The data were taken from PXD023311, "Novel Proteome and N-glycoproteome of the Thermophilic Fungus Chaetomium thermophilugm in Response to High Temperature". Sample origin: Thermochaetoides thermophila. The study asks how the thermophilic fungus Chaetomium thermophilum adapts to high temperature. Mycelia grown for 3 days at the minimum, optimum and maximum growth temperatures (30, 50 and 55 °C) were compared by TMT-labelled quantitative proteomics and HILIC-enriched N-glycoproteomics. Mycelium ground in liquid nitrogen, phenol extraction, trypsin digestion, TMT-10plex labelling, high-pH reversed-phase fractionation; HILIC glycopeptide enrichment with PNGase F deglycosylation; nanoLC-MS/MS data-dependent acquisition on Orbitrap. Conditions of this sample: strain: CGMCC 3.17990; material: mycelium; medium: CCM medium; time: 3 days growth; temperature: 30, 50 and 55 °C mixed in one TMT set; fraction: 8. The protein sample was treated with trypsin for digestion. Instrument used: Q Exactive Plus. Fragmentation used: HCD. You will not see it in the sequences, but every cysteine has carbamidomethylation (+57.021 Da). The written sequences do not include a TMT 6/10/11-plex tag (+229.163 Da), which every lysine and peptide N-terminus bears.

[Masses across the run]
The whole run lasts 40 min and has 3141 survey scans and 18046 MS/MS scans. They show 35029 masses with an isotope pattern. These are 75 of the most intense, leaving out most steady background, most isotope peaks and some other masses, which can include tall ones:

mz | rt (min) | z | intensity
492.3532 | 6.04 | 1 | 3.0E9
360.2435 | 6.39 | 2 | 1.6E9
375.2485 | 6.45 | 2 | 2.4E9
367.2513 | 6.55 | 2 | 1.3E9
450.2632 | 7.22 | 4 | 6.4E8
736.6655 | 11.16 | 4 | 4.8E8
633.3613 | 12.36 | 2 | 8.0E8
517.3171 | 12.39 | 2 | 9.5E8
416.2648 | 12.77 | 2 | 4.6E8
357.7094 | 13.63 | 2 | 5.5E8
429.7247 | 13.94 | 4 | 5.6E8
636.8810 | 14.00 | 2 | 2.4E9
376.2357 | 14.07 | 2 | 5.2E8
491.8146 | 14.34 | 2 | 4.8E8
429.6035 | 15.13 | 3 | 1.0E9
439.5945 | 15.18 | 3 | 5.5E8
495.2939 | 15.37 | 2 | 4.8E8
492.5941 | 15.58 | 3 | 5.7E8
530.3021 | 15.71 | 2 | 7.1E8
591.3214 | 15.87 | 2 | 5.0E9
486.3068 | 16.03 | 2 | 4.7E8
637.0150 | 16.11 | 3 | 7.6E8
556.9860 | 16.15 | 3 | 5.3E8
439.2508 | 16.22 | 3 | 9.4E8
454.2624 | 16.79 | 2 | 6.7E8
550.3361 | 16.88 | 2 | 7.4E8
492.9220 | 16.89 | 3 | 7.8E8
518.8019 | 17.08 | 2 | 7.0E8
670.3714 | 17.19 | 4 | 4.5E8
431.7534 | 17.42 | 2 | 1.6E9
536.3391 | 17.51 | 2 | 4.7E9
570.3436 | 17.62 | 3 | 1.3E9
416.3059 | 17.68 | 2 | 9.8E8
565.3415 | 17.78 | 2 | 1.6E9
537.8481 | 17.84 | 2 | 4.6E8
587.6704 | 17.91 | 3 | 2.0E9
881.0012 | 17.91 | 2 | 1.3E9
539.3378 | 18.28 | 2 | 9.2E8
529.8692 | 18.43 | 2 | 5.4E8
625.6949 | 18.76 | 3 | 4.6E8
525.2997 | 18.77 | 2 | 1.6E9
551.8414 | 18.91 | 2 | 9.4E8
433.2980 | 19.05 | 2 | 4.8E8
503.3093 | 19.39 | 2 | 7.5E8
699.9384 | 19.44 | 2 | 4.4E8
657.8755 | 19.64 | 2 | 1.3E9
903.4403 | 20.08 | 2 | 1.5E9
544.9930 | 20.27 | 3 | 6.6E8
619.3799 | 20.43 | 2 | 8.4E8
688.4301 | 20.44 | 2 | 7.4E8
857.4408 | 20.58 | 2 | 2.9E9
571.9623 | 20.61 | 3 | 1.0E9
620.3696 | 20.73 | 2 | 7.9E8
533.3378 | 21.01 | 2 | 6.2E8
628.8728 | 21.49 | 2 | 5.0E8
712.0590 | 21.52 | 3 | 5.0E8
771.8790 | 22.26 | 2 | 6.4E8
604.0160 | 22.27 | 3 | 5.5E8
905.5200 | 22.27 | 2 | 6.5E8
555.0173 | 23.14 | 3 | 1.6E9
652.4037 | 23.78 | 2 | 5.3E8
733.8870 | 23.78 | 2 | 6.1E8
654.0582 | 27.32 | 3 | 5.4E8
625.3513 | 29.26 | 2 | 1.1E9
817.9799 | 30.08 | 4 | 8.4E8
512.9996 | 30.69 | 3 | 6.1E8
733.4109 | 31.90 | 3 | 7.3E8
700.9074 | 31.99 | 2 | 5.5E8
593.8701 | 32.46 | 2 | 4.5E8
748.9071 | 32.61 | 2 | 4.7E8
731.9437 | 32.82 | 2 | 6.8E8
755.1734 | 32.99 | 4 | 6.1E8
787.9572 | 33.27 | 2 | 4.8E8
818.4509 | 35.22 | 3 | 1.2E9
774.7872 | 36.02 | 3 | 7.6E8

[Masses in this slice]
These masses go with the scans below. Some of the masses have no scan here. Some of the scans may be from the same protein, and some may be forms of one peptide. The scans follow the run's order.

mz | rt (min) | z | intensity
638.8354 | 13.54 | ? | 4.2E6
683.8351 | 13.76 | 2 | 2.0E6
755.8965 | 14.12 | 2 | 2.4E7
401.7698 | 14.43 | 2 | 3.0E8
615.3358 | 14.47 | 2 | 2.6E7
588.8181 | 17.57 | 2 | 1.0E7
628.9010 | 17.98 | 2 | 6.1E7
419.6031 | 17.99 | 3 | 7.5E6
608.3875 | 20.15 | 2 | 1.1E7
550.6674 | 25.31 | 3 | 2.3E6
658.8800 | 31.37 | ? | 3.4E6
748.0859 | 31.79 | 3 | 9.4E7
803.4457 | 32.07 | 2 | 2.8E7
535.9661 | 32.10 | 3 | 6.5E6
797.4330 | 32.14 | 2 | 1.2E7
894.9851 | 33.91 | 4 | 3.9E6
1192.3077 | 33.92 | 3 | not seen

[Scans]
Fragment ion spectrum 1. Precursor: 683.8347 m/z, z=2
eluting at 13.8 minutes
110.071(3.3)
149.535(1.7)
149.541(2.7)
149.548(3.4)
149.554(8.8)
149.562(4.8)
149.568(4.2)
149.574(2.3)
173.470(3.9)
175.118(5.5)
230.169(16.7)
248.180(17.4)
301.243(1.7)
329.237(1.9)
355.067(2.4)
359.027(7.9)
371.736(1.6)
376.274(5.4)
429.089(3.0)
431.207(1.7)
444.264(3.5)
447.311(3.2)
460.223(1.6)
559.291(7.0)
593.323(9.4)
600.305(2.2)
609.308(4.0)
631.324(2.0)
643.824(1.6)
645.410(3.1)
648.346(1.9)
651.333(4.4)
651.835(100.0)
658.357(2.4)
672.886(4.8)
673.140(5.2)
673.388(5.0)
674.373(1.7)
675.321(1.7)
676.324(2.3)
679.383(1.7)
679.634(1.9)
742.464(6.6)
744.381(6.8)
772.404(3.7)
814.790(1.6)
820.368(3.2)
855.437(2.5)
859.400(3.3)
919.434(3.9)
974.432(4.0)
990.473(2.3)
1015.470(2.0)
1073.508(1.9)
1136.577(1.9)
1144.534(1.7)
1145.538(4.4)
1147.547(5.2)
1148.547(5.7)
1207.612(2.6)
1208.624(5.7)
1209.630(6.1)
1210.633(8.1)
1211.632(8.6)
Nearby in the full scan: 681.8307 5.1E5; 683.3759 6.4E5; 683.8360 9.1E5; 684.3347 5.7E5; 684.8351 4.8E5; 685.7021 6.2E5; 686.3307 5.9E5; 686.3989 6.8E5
Proposed sequence: VDDVNM[Oxidation]CIR (prob. 90%)
Protein: holo-[acyl-carrier-protein] synthase (CTHT_0015130, G0S1X0, Chaetomium thermophilum)
Explained peaks: y1 at 175.12 | b1 at 329.24 | b2 at 444.26 | b3 at 559.29 | b4 at 658.36 | b5 at 772.40 | b6 at 919.43 | y3-NH3 at 431.21 | y6-CH4SO at 744.38 | y7-CH4SO at 859.40 | y8-CH4SO at 974.43 | b6-CH4SO at 855.44 | b7-CH4SO at 1015.47 | a1 at 301.24 | prec-CH4SO++ at 651.84 | prec-NH3++ at 675.32 | tag ion at 230.17

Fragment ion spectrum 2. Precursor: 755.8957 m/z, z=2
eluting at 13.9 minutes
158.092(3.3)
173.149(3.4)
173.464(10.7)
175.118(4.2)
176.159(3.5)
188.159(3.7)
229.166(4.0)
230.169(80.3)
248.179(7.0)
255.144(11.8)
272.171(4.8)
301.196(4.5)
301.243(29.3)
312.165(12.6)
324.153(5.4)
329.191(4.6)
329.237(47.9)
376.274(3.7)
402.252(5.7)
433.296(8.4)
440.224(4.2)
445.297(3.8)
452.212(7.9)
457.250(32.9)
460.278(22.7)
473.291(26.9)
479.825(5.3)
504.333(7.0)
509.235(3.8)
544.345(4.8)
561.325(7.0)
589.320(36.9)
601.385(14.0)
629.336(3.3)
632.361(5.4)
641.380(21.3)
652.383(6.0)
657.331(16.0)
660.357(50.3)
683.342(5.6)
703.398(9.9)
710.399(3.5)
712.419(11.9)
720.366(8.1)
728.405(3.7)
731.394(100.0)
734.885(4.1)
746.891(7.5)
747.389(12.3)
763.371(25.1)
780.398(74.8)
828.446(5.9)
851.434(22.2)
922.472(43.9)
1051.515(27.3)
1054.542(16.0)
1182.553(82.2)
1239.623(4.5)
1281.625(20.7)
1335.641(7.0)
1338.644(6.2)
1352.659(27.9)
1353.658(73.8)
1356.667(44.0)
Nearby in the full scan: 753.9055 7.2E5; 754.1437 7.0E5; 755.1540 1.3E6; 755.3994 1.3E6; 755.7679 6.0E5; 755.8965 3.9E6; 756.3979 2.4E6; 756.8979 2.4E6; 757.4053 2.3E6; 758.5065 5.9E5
Proposed sequence: VMEAAPPEQGPR (prob. 99%)
Protein: Serine/threonine-protein phosphatase 2A activator (CTHT_0042360, G0SAI0, Chaetomium thermophilum)
Explained peaks: y1 at 175.12 | y2 at 272.17 | y3 at 329.19 | y4 at 457.25 | y6 at 683.34 | y7 at 780.40 | y8 at 851.43 | y9 at 922.47 | y10 at 1051.52 | y11 at 1182.55 | b1 at 329.24 | b2 at 460.28 | b3 at 589.32 | b4 at 660.36 | b5 at 731.39 | b6 at 828.45 | b8 at 1054.54 | b10 at 1239.62 | y1-NH3 at 158.09 | y2-NH3 at 255.14 | y3-NH3 at 312.17 | y4-NH3 at 440.22 | y7-NH3 at 763.37 | a1 at 301.24 | a3 at 561.33 | a4 at 632.36 | a5 at 703.40 | prec-H2O++ at 746.89 | prec-NH3++ at 747.39 | int(PPE) at 324.15 | int(PPEQ) at 452.21 | int(PPEQG) at 509.24 | tag ion at 230.17

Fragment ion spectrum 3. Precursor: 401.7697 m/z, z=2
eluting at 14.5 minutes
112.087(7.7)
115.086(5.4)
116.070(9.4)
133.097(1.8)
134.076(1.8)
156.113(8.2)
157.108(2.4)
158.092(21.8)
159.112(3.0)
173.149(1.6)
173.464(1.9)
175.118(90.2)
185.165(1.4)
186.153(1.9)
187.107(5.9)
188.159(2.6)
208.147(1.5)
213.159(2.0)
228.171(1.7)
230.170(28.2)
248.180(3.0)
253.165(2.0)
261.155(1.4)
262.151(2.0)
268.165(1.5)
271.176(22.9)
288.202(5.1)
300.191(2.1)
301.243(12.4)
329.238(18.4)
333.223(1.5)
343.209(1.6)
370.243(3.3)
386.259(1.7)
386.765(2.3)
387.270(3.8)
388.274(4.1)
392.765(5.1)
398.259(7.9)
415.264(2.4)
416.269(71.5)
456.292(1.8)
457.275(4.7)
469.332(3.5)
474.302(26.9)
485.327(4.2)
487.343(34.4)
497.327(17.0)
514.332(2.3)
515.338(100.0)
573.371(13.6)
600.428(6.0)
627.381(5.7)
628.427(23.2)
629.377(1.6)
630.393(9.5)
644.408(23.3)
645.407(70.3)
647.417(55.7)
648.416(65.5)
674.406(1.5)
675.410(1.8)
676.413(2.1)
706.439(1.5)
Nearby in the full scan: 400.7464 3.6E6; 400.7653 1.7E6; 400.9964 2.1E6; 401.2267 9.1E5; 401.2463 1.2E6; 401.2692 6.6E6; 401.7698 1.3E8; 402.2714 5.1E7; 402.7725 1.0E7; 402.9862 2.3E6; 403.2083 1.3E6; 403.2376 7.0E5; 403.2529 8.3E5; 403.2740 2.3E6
Proposed sequence: none found

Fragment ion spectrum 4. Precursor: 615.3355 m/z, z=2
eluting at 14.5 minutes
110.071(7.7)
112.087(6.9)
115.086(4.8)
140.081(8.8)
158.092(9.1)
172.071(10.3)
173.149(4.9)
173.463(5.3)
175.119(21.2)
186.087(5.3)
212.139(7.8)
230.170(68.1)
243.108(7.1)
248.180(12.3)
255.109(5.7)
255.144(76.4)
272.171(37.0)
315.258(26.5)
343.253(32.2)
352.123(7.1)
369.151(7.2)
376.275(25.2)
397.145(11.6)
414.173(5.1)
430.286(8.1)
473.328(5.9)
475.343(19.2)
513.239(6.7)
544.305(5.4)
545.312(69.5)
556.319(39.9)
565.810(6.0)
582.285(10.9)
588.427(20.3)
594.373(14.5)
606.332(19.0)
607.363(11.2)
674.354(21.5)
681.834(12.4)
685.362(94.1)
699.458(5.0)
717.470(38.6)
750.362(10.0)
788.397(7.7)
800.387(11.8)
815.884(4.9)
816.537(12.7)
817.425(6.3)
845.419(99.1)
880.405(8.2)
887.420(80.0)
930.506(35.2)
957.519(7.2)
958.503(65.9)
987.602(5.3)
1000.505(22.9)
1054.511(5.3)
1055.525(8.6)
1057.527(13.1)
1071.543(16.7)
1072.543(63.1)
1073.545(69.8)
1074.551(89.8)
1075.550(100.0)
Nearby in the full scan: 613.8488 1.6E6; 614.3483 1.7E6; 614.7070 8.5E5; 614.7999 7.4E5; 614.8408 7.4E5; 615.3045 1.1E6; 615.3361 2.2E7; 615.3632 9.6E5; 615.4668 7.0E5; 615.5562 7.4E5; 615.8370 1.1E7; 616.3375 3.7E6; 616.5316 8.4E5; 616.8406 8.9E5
Proposed sequence: ISDEGGGIPR (prob. 99%)
Protein: Protein-serine/threonine kinase (CTHT_0013820, G0S1J5, Chaetomium thermophilum)
Explained peaks: y1 at 175.12 | y2 at 272.17 | y6 at 556.32 | y7 at 685.36 | y8 at 800.39 | y9 at 887.42 | b1 at 343.25 | b2 at 430.29 | b3 at 545.31 | b4 at 674.35 | b6 at 788.40 | b7 at 845.42 | b8 at 958.50 | y1-NH3 at 158.09 | y2-NH3 at 255.14 | a1 at 315.26 | a7 at 817.43 | a8 at 930.51 | prec-H2O++ at 606.33 | int(GGG) at 172.07 | immonium R-NH3 at 112.09 | tag ion at 230.17

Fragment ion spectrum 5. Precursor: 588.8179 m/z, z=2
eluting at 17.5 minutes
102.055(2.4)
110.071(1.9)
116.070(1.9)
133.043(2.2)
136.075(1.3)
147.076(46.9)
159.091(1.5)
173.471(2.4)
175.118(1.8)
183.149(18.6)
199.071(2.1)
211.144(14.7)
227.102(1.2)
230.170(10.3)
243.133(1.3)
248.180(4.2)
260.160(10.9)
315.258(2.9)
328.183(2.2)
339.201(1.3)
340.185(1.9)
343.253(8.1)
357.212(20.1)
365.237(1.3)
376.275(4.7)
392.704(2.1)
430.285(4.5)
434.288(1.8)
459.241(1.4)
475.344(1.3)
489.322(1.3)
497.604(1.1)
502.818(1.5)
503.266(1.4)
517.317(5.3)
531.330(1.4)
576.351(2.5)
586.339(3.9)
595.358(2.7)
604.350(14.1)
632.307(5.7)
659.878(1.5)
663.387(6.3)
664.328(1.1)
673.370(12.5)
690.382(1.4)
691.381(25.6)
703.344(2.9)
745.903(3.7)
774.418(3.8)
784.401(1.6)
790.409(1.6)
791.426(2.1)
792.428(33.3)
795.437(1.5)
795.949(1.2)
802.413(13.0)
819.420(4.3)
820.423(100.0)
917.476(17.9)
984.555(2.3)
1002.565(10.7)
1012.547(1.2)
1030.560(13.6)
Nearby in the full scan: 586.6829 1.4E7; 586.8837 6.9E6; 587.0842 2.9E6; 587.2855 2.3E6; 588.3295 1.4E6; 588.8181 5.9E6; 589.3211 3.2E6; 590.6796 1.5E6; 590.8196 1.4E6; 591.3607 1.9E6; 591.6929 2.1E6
Proposed sequence: LSSSSEPLQ (prob. 99%)
Protein: Protein-serine/threonine kinase (CTHT_0013820, G0S1J5, Chaetomium thermophilum)
Explained peaks: y1 at 147.08 | y2 at 260.16 | y3 at 357.21 | b1 at 343.25 | b2 at 430.29 | b3 at 517.32 | b4 at 604.35 | b5 at 691.38 | b6 at 820.42 | b7 at 917.48 | b8 at 1030.56 | y2-NH3 at 243.13 | y3-H2O at 339.20 | y3-NH3 at 340.19 | b4-H2O at 586.34 | b5-H2O at 673.37 | b6-H2O at 802.41 | b8-H2O at 1012.55 | a1 at 315.26 | a3 at 489.32 | a4 at 576.35 | a5 at 663.39 | a6 at 792.43 | a8 at 1002.57 | int(PL-CO) at 183.15 | int(PL) at 211.14 | int(EP) at 227.10 | immonium E at 102.06 | tag ion at 230.17

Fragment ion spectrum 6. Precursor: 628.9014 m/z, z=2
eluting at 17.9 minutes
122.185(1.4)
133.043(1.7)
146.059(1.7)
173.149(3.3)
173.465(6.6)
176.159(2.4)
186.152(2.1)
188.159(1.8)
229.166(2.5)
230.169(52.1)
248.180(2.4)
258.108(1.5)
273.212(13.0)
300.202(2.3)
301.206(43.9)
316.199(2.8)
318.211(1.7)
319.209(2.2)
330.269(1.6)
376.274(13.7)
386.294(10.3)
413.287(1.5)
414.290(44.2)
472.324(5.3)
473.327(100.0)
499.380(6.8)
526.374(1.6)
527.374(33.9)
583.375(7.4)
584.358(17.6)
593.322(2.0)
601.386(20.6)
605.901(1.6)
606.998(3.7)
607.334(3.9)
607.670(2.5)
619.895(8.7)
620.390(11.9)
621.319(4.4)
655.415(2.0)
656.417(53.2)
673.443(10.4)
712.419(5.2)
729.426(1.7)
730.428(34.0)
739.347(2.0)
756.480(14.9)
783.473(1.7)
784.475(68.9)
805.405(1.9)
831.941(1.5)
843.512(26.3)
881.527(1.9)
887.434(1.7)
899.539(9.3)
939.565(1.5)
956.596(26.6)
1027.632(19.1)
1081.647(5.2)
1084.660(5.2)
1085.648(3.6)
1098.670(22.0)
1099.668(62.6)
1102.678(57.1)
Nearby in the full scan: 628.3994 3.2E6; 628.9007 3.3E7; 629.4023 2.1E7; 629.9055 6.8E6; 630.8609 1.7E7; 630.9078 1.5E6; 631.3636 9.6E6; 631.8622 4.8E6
Proposed sequence: ALLEQPK (prob. 99%)
Protein: Protein transport protein SEC23 (CTHT_0066370, G0SGH7, Chaetomium thermophilum)
Explained peaks: y1 at 376.27 | y2 at 473.33 | y3 at 601.39 | y4 at 730.43 | y5 at 843.51 | y6 at 956.60 | b1 at 301.21 | b2 at 414.29 | b3 at 527.37 | b4 at 656.42 | b5 at 784.48 | b6 at 881.53 | y3-H2O at 583.38 | y3-NH3 at 584.36 | y4-H2O at 712.42 | y6-NH3 at 939.57 | a1 at 273.21 | a2 at 386.29 | a3 at 499.38 | a5 at 756.48 | prec-H2O++ at 619.90 | prec-NH3++ at 620.39 | int(EQ) at 258.11 | tag ion at 230.17

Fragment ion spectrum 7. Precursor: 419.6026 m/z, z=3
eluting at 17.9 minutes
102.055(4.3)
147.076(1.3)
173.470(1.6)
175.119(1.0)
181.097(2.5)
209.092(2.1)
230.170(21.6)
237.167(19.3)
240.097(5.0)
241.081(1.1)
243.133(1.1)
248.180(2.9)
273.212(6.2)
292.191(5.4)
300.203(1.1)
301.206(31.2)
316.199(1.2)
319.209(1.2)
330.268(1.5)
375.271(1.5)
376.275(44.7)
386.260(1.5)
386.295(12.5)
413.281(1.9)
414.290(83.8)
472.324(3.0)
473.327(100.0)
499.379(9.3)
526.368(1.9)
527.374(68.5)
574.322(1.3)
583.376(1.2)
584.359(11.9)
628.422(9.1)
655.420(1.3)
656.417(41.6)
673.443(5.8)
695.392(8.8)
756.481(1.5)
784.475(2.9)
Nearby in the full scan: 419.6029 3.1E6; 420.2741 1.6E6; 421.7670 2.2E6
Same neutral mass as scan 6, at another charge and at about the same time. Recurring here: scan 6's b1, b2, b3, b4, b5, y1 and y2.
Proposed sequence: ALLEQPK (prob. 99%)
Protein: Protein transport protein SEC23 (CTHT_0066370, G0SGH7, Chaetomium thermophilum)
Explained peaks: y1 at 376.28 | y2 at 473.33 | y2++ at 237.17 | b1 at 301.21 | b2 at 414.29 | b3 at 527.37 | b4 at 656.42 | b5 at 784.48 | y3-H2O at 583.38 | y3-NH3 at 584.36 | a1 at 273.21 | a2 at 386.30 | a3 at 499.38 | a4 at 628.42 | a5 at 756.48 | int(LE) at 243.13 | immonium E at 102.06 | tag ion at 230.17

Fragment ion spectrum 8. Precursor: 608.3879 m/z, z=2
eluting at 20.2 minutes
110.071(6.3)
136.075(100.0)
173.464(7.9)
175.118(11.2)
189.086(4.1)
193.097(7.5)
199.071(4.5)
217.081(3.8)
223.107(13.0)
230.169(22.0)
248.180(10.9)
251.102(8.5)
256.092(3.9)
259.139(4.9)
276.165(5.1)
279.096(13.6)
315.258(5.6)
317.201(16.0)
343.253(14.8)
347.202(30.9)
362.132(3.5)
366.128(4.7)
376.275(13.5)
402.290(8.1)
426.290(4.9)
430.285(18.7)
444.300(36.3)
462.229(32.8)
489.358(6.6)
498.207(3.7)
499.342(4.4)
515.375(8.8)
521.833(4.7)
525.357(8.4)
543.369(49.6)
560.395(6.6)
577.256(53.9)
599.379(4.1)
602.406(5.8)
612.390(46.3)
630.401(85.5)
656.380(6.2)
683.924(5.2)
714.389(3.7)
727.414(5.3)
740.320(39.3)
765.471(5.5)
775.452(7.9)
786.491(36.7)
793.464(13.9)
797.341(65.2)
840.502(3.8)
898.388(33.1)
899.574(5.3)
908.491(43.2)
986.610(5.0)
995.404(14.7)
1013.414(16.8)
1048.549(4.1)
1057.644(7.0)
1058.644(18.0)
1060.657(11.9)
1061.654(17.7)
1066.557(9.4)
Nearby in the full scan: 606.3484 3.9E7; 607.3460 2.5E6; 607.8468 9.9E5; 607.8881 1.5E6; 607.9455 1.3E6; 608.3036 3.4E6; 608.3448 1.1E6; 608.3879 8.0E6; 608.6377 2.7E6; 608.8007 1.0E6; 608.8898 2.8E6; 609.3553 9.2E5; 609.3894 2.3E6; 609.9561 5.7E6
Proposed sequence: SLPEALK (prob. 95%)
Protein: ABC transporter domain-containing protein (CTHT_0043490, G0S8U8, Chaetomium thermophilum)
Explained peaks: y1 at 376.28 | y2 at 489.36 | y3 at 560.40 | y5 at 786.49 | y6 at 899.57 | b1 at 317.20 | b2 at 430.29 | b4 at 656.38 | b5 at 727.41 | b6 at 840.50 | y3-NH3 at 543.37 | a2 at 402.29 | a3 at 499.34 | prec-H2O++ at 599.38 | tag ion at 230.17

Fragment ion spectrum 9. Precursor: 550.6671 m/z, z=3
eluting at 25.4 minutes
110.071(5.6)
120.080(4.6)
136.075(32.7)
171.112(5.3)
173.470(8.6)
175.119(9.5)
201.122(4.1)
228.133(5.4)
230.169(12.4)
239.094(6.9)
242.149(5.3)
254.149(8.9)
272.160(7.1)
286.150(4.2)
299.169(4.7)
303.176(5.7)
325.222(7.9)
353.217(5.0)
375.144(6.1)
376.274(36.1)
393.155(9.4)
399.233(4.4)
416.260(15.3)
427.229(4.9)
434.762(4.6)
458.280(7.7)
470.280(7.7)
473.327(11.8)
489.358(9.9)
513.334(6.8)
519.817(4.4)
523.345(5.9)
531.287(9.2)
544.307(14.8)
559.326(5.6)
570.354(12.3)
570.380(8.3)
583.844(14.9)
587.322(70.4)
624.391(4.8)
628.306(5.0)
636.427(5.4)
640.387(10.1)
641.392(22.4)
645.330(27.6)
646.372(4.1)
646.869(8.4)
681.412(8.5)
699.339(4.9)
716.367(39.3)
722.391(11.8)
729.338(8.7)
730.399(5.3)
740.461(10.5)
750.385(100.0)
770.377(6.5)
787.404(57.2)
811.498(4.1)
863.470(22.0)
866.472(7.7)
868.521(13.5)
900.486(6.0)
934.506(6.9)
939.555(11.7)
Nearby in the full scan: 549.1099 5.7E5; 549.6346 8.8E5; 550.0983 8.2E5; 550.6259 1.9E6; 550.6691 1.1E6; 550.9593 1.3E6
Proposed sequence: no peptide assigned
Some peaks fit a peptide that may have been co-isolated: DLEYLAANDLQR, 3+, precursor 550.63. Ions: y1 at 175.12 | y2 at 303.18 | y3 at 416.26 | b2 at 458.28 | y4 at 531.29 | b3 at 587.32 | y5 at 645.33 | y6 at 716.37 | b4 at 750.39 | y7 at 787.40 | b5 at 863.47 | y8 at 900.49 | b6 at 934.51

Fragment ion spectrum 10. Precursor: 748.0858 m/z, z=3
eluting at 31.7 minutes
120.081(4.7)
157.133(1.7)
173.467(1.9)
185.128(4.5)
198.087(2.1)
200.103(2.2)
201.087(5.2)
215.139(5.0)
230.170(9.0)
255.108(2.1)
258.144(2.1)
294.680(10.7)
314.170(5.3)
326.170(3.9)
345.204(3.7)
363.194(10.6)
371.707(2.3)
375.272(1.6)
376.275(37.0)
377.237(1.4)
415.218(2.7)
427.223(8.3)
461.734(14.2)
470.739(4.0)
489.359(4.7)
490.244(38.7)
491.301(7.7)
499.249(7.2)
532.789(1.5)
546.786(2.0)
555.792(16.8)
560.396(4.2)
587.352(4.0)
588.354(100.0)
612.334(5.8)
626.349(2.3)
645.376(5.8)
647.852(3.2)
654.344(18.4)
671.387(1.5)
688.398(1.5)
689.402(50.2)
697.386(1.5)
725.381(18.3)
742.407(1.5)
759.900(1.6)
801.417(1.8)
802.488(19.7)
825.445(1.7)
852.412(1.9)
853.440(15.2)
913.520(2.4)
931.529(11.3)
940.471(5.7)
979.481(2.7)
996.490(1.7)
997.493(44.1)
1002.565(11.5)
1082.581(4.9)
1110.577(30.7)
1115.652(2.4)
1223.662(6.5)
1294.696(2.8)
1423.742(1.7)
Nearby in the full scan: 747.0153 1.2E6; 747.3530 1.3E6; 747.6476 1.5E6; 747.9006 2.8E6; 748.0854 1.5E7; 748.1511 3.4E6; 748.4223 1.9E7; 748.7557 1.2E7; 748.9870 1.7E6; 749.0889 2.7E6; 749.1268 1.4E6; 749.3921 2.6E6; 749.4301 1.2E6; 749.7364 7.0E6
Proposed sequence: unknown

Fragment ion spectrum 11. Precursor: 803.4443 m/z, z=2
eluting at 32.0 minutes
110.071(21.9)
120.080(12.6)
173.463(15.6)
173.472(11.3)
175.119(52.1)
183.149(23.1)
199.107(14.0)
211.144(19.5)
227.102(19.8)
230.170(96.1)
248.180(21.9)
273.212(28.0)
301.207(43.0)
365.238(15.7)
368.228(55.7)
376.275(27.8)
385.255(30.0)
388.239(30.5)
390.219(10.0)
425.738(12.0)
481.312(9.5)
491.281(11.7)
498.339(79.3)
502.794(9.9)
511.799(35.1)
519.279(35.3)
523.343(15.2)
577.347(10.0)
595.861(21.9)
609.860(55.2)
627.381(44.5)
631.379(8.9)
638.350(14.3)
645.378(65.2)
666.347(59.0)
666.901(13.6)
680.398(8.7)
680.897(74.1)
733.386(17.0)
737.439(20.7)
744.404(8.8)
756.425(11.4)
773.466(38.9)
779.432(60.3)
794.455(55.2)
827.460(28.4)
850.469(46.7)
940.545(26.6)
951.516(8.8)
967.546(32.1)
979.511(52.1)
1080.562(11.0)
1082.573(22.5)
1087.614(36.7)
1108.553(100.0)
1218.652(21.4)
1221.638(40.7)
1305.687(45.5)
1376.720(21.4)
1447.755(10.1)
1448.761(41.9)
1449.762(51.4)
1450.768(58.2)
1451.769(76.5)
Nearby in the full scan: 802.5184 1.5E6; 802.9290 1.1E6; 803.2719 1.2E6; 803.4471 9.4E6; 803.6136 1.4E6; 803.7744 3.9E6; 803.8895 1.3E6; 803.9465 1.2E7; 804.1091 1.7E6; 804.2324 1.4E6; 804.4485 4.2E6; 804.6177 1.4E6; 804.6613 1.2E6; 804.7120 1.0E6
Proposed sequence: ASMFLAEELPIR (prob. 99%)
Protein: Protein-serine/threonine kinase (CTHT_0013820, G0S1J5, Chaetomium thermophilum)
Explained peaks: y1 at 175.12 | y3 at 385.26 | y4 at 498.34 | y5 at 627.38 | y6 at 756.43 | y7 at 827.46 | y8 at 940.55 | y9 at 1087.61 | y10 at 1218.65 | y11 at 1305.69 | b1 at 301.21 | b2 at 388.24 | b3 at 519.28 | b4 at 666.35 | b5 at 779.43 | b6 at 850.47 | b7 at 979.51 | b8 at 1108.55 | b9 at 1221.64 | y3-NH3 at 368.23 | y4-NH3 at 481.31 | a1 at 273.21 | a3 at 491.28 | a4 at 638.35 | a7 at 951.52 | a8 at 1080.56 | int(LP-CO) at 183.15 | int(LP) at 211.14 | immonium F at 120.08 | tag ion at 230.17

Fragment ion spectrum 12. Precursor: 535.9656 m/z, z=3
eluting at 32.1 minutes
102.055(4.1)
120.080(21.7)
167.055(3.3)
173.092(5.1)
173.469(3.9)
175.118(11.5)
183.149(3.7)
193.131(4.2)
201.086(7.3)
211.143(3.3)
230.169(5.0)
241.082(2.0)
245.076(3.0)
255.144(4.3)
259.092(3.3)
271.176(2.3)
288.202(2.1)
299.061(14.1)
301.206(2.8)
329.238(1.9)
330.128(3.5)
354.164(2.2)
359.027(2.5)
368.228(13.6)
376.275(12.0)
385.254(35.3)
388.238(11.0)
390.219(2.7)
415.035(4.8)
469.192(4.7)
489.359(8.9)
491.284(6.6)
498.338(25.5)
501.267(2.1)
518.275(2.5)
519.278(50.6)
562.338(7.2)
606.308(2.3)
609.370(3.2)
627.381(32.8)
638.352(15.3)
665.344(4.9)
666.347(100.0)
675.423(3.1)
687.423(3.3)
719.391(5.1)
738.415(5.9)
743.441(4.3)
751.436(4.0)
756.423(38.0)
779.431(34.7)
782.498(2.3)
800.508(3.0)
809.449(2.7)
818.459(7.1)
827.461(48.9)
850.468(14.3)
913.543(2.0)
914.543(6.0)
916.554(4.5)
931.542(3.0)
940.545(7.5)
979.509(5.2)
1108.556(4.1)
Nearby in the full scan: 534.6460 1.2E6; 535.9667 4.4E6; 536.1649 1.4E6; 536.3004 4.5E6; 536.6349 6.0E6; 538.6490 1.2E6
The same neutral mass as scan 11, in a different charge state and at about the same time. Shared peaks include scan 11's b8, y1, y3, y4, y5, y6, y7 and y8.
Proposed sequence: ASMFLAEELPIR (prob. 99%)
Protein: Protein-serine/threonine kinase (CTHT_0013820, G0S1J5, Chaetomium thermophilum)
Explained peaks: y1 at 175.12 | y2 at 288.20 | y3 at 385.25 | y3++ at 193.13 | y4 at 498.34 | y5 at 627.38 | y6 at 756.42 | y7 at 827.46 | y8 at 940.55 | b1 at 301.21 | b2 at 388.24 | b3 at 519.28 | b4 at 666.35 | b5 at 779.43 | b6 at 850.47 | b7 at 979.51 | b8 at 1108.56 | y2-NH3 at 271.18 | y3-NH3 at 368.23 | y5-H2O at 609.37 | y6-H2O at 738.42 | y7-H2O at 809.45 | b3-H2O at 501.27 | a3 at 491.28 | a4 at 638.35 | a5 at 751.44 | int(AE-CO) at 173.09 | int(LP-CO) at 183.15 | int(AE) at 201.09 | int(LP) at 211.14 | int(EE-H2O) at 241.08 | int(EE) at 259.09 | int(AEE) at 330.13 | immonium E at 102.06 | immonium F at 120.08 | tag ion at 230.17

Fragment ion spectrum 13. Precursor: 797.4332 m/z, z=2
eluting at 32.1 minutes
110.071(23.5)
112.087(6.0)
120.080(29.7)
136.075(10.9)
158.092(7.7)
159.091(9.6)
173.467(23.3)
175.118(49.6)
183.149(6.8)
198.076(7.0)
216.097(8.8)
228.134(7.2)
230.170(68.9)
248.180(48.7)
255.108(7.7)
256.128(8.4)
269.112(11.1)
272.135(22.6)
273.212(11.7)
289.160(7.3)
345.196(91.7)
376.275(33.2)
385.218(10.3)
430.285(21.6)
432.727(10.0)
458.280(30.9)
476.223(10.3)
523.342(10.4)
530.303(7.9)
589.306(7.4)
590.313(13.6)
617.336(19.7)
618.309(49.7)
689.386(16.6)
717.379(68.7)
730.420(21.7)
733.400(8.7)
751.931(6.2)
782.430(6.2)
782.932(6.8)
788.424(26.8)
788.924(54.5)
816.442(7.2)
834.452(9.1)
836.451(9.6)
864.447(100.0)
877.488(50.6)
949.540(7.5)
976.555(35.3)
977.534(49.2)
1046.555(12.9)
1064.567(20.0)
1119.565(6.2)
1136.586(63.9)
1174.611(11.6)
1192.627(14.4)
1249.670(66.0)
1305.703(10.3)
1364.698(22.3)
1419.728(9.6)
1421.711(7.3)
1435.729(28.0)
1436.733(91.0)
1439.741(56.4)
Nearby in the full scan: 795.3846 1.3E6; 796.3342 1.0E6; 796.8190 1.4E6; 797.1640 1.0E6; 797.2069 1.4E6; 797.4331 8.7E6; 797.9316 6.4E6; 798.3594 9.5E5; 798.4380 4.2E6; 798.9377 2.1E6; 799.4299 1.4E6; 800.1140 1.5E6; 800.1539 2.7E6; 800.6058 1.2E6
Proposed sequence: DICVFISQLNR (prob. 99%)
Protein: Serine/threonine-protein phosphatase 2A activator (CTHT_0042360, G0SAI0, Chaetomium thermophilum)
Explained peaks: y1 at 175.12 | y2 at 289.16 | y4 at 530.30 | y5 at 617.34 | y6 at 730.42 | y7 at 877.49 | y8 at 976.56 | y9 at 1136.59 | y10 at 1249.67 | b1 at 345.20 | b2 at 458.28 | b3 at 618.31 | b4 at 717.38 | b5 at 864.45 | b6 at 977.53 | b7 at 1064.57 | b8 at 1192.63 | b9 at 1305.70 | y1-NH3 at 158.09 | y2-NH3 at 272.14 | y3-NH3 at 385.22 | y9-NH3 at 1119.57 | b7-H2O at 1046.56 | b8-H2O at 1174.61 | a2 at 430.29 | a3 at 590.31 | a4 at 689.39 | a5 at 836.45 | a6 at 949.54 | prec-H2O++ at 788.42 | prec-NH3++ at 788.92 | int(SQ) at 216.10 | int(LN) at 228.13 | immonium R-NH3 at 112.09 | immonium F at 120.08 | tag ion at 230.17

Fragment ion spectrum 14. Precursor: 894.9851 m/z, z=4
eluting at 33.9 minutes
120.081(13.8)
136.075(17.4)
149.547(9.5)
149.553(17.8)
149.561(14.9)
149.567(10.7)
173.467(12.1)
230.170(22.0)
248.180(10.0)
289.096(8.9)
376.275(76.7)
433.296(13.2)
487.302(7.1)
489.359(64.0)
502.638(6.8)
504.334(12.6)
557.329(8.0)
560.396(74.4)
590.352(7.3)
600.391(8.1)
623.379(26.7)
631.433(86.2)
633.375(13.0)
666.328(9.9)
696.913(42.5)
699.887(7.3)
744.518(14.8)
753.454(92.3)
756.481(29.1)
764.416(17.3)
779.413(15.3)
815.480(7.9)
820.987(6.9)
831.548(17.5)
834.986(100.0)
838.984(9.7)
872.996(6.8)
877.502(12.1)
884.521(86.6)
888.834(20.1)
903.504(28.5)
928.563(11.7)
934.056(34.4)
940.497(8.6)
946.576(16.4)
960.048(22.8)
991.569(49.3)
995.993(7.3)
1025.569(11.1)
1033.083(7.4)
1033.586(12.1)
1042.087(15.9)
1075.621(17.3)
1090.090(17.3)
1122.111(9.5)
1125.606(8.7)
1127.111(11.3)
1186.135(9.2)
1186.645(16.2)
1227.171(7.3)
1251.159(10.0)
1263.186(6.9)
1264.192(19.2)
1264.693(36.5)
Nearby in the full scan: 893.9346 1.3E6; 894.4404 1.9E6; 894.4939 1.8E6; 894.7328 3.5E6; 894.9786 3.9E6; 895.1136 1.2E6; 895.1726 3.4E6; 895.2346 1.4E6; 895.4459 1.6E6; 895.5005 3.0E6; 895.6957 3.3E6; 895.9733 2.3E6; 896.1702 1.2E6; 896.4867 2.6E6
Proposed sequence: LSRPAPSPPIFLYVVDTCQEEDSLAALK at M+2 (prob. 98%)
Protein: Protein transport protein SEC23 (CTHT_0066370, G0SGH7, Chaetomium thermophilum)
Explained peaks: y1 at 376.28 | y2 at 489.36 | y3 at 560.40 | y4 at 631.43 | y5 at 744.52 | y6 at 831.55 | y7 at 946.58 | y8 at 1075.62 | b10++ at 623.38 | b11++ at 696.91 | b12++ at 753.45 | b13++ at 834.99 | b14++ at 884.52 | b15++ at 934.06 | b16++ at 991.57 | b17++ at 1042.09 | b18++ at 1122.11 | b19++ at 1186.14 | y7-H2O at 928.56 | y9-H2O at 1186.65 | b17-H2O++ at 1033.08 | b17-NH3++ at 1033.59 | int(CQ) at 289.10 | immonium F at 120.08 | immonium Y at 136.08 | tag ion at 230.17

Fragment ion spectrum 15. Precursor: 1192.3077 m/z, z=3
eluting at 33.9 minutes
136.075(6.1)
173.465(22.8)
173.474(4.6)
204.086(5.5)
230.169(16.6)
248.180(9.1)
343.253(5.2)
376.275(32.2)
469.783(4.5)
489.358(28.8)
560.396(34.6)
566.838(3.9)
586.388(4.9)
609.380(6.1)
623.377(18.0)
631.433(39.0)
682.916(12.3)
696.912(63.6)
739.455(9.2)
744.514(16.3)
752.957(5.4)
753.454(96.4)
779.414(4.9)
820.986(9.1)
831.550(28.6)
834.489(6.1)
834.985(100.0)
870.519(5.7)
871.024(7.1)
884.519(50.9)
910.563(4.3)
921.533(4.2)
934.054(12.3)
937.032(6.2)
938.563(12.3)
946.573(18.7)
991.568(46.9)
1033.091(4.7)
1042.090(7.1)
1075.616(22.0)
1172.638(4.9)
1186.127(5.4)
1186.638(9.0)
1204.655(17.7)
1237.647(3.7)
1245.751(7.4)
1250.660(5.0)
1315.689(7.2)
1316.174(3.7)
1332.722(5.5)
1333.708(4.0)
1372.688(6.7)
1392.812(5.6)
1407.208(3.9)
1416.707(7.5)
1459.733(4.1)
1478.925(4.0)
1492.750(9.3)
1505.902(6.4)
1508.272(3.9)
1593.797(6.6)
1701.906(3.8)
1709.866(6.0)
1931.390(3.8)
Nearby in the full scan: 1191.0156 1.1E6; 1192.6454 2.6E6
Proposed sequence: LSRPAPSPPIFLYVVDTCQEEDSLAALK (prob. 99%)
Protein: Protein transport protein SEC23 (CTHT_0066370, G0SGH7, Chaetomium thermophilum)
Explained peaks: y1 at 376.28 | y2 at 489.36 | y3 at 560.40 | y4 at 631.43 | y5 at 744.51 | y6 at 831.55 | y7 at 946.57 | y8 at 1075.62 | y9 at 1204.66 | y10 at 1332.72 | y11 at 1492.75 | y12 at 1593.80 | b1 at 343.25 | b3 at 586.39 | b7 at 938.56 | b7++ at 469.78 | b9++ at 566.84 | b10 at 1245.75 | b10++ at 623.38 | b11 at 1392.81 | b11++ at 696.91 | b12 at 1505.90 | b12++ at 753.45 | b13++ at 834.99 | b14++ at 884.52 | b15++ at 934.05 | b16++ at 991.57 | b17++ at 1042.09 | b19++ at 1186.13 | b20++ at 1250.66 | b22++ at 1372.69 | b25++ at 1508.27 | y10-NH3 at 1315.69 | b7-NH3 at 921.53 | b17-H2O++ at 1033.09 | b23-H2O++ at 1407.21 | a7 at 910.56 | prec-NH3+++ at 1186.64 | immonium Y at 136.08 | tag ion at 230.17

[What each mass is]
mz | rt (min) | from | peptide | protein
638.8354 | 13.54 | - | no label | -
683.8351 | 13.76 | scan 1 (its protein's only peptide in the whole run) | VDDVNM[Oxidation]CIR | holo-[acyl-carrier-protein] synthase (G0S1X0) (rests on one peptide)
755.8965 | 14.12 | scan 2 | VMEAAPPEQGPR | Serine/threonine-protein phosphatase 2A activator (G0SAI0)
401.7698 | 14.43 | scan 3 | no label | -
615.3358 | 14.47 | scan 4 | ISDEGGGIPR | Protein-serine/threonine kinase (G0S1J5)
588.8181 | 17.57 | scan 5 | LSSSSEPLQ | Protein-serine/threonine kinase (G0S1J5)
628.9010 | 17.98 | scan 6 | ALLEQPK | Protein transport protein SEC23 (G0SGH7)
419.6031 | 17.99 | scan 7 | ALLEQPK | Protein transport protein SEC23 (G0SGH7)
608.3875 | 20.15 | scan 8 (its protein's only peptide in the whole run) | SLPEALK | ABC transporter domain-containing protein (G0S8U8) (rests on one peptide)
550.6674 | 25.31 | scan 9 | no label | -
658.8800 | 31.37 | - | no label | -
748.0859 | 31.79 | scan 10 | no label | -
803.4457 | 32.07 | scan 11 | ASMFLAEELPIR | Protein-serine/threonine kinase (G0S1J5)
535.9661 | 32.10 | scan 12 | ASMFLAEELPIR | Protein-serine/threonine kinase (G0S1J5)
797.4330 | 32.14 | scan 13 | DICVFISQLNR | Serine/threonine-protein phosphatase 2A activator (G0SAI0)
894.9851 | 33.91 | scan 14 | LSRPAPSPPIFLYVVDTCQEEDSLAALK at M+2 | Protein transport protein SEC23 (G0SGH7)
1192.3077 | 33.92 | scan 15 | LSRPAPSPPIFLYVVDTCQEEDSLAALK | Protein transport protein SEC23 (G0SGH7)

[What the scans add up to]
- Scans 2 and 13: 2 peptides of Serine/threonine-protein phosphatase 2A activator (CTHT_0042360, G0SAI0, Chaetomium thermophilum). These scans cover residues 97-107 and 149-160 of its 644 residues.
- Scans 4, 5, 11 and 12: 3 peptides of Protein-serine/threonine kinase (CTHT_0013820, G0S1J5, Chaetomium thermophilum). These scans cover residues 77-88, 374-383 and 456-464 of its 464 residues.
- Scans 6, 7, 14 and 15: 2 peptides of Protein transport protein SEC23 (CTHT_0066370, G0SGH7, Chaetomium thermophilum). These scans cover residues 122-149 and 687-693 of its 773 residues.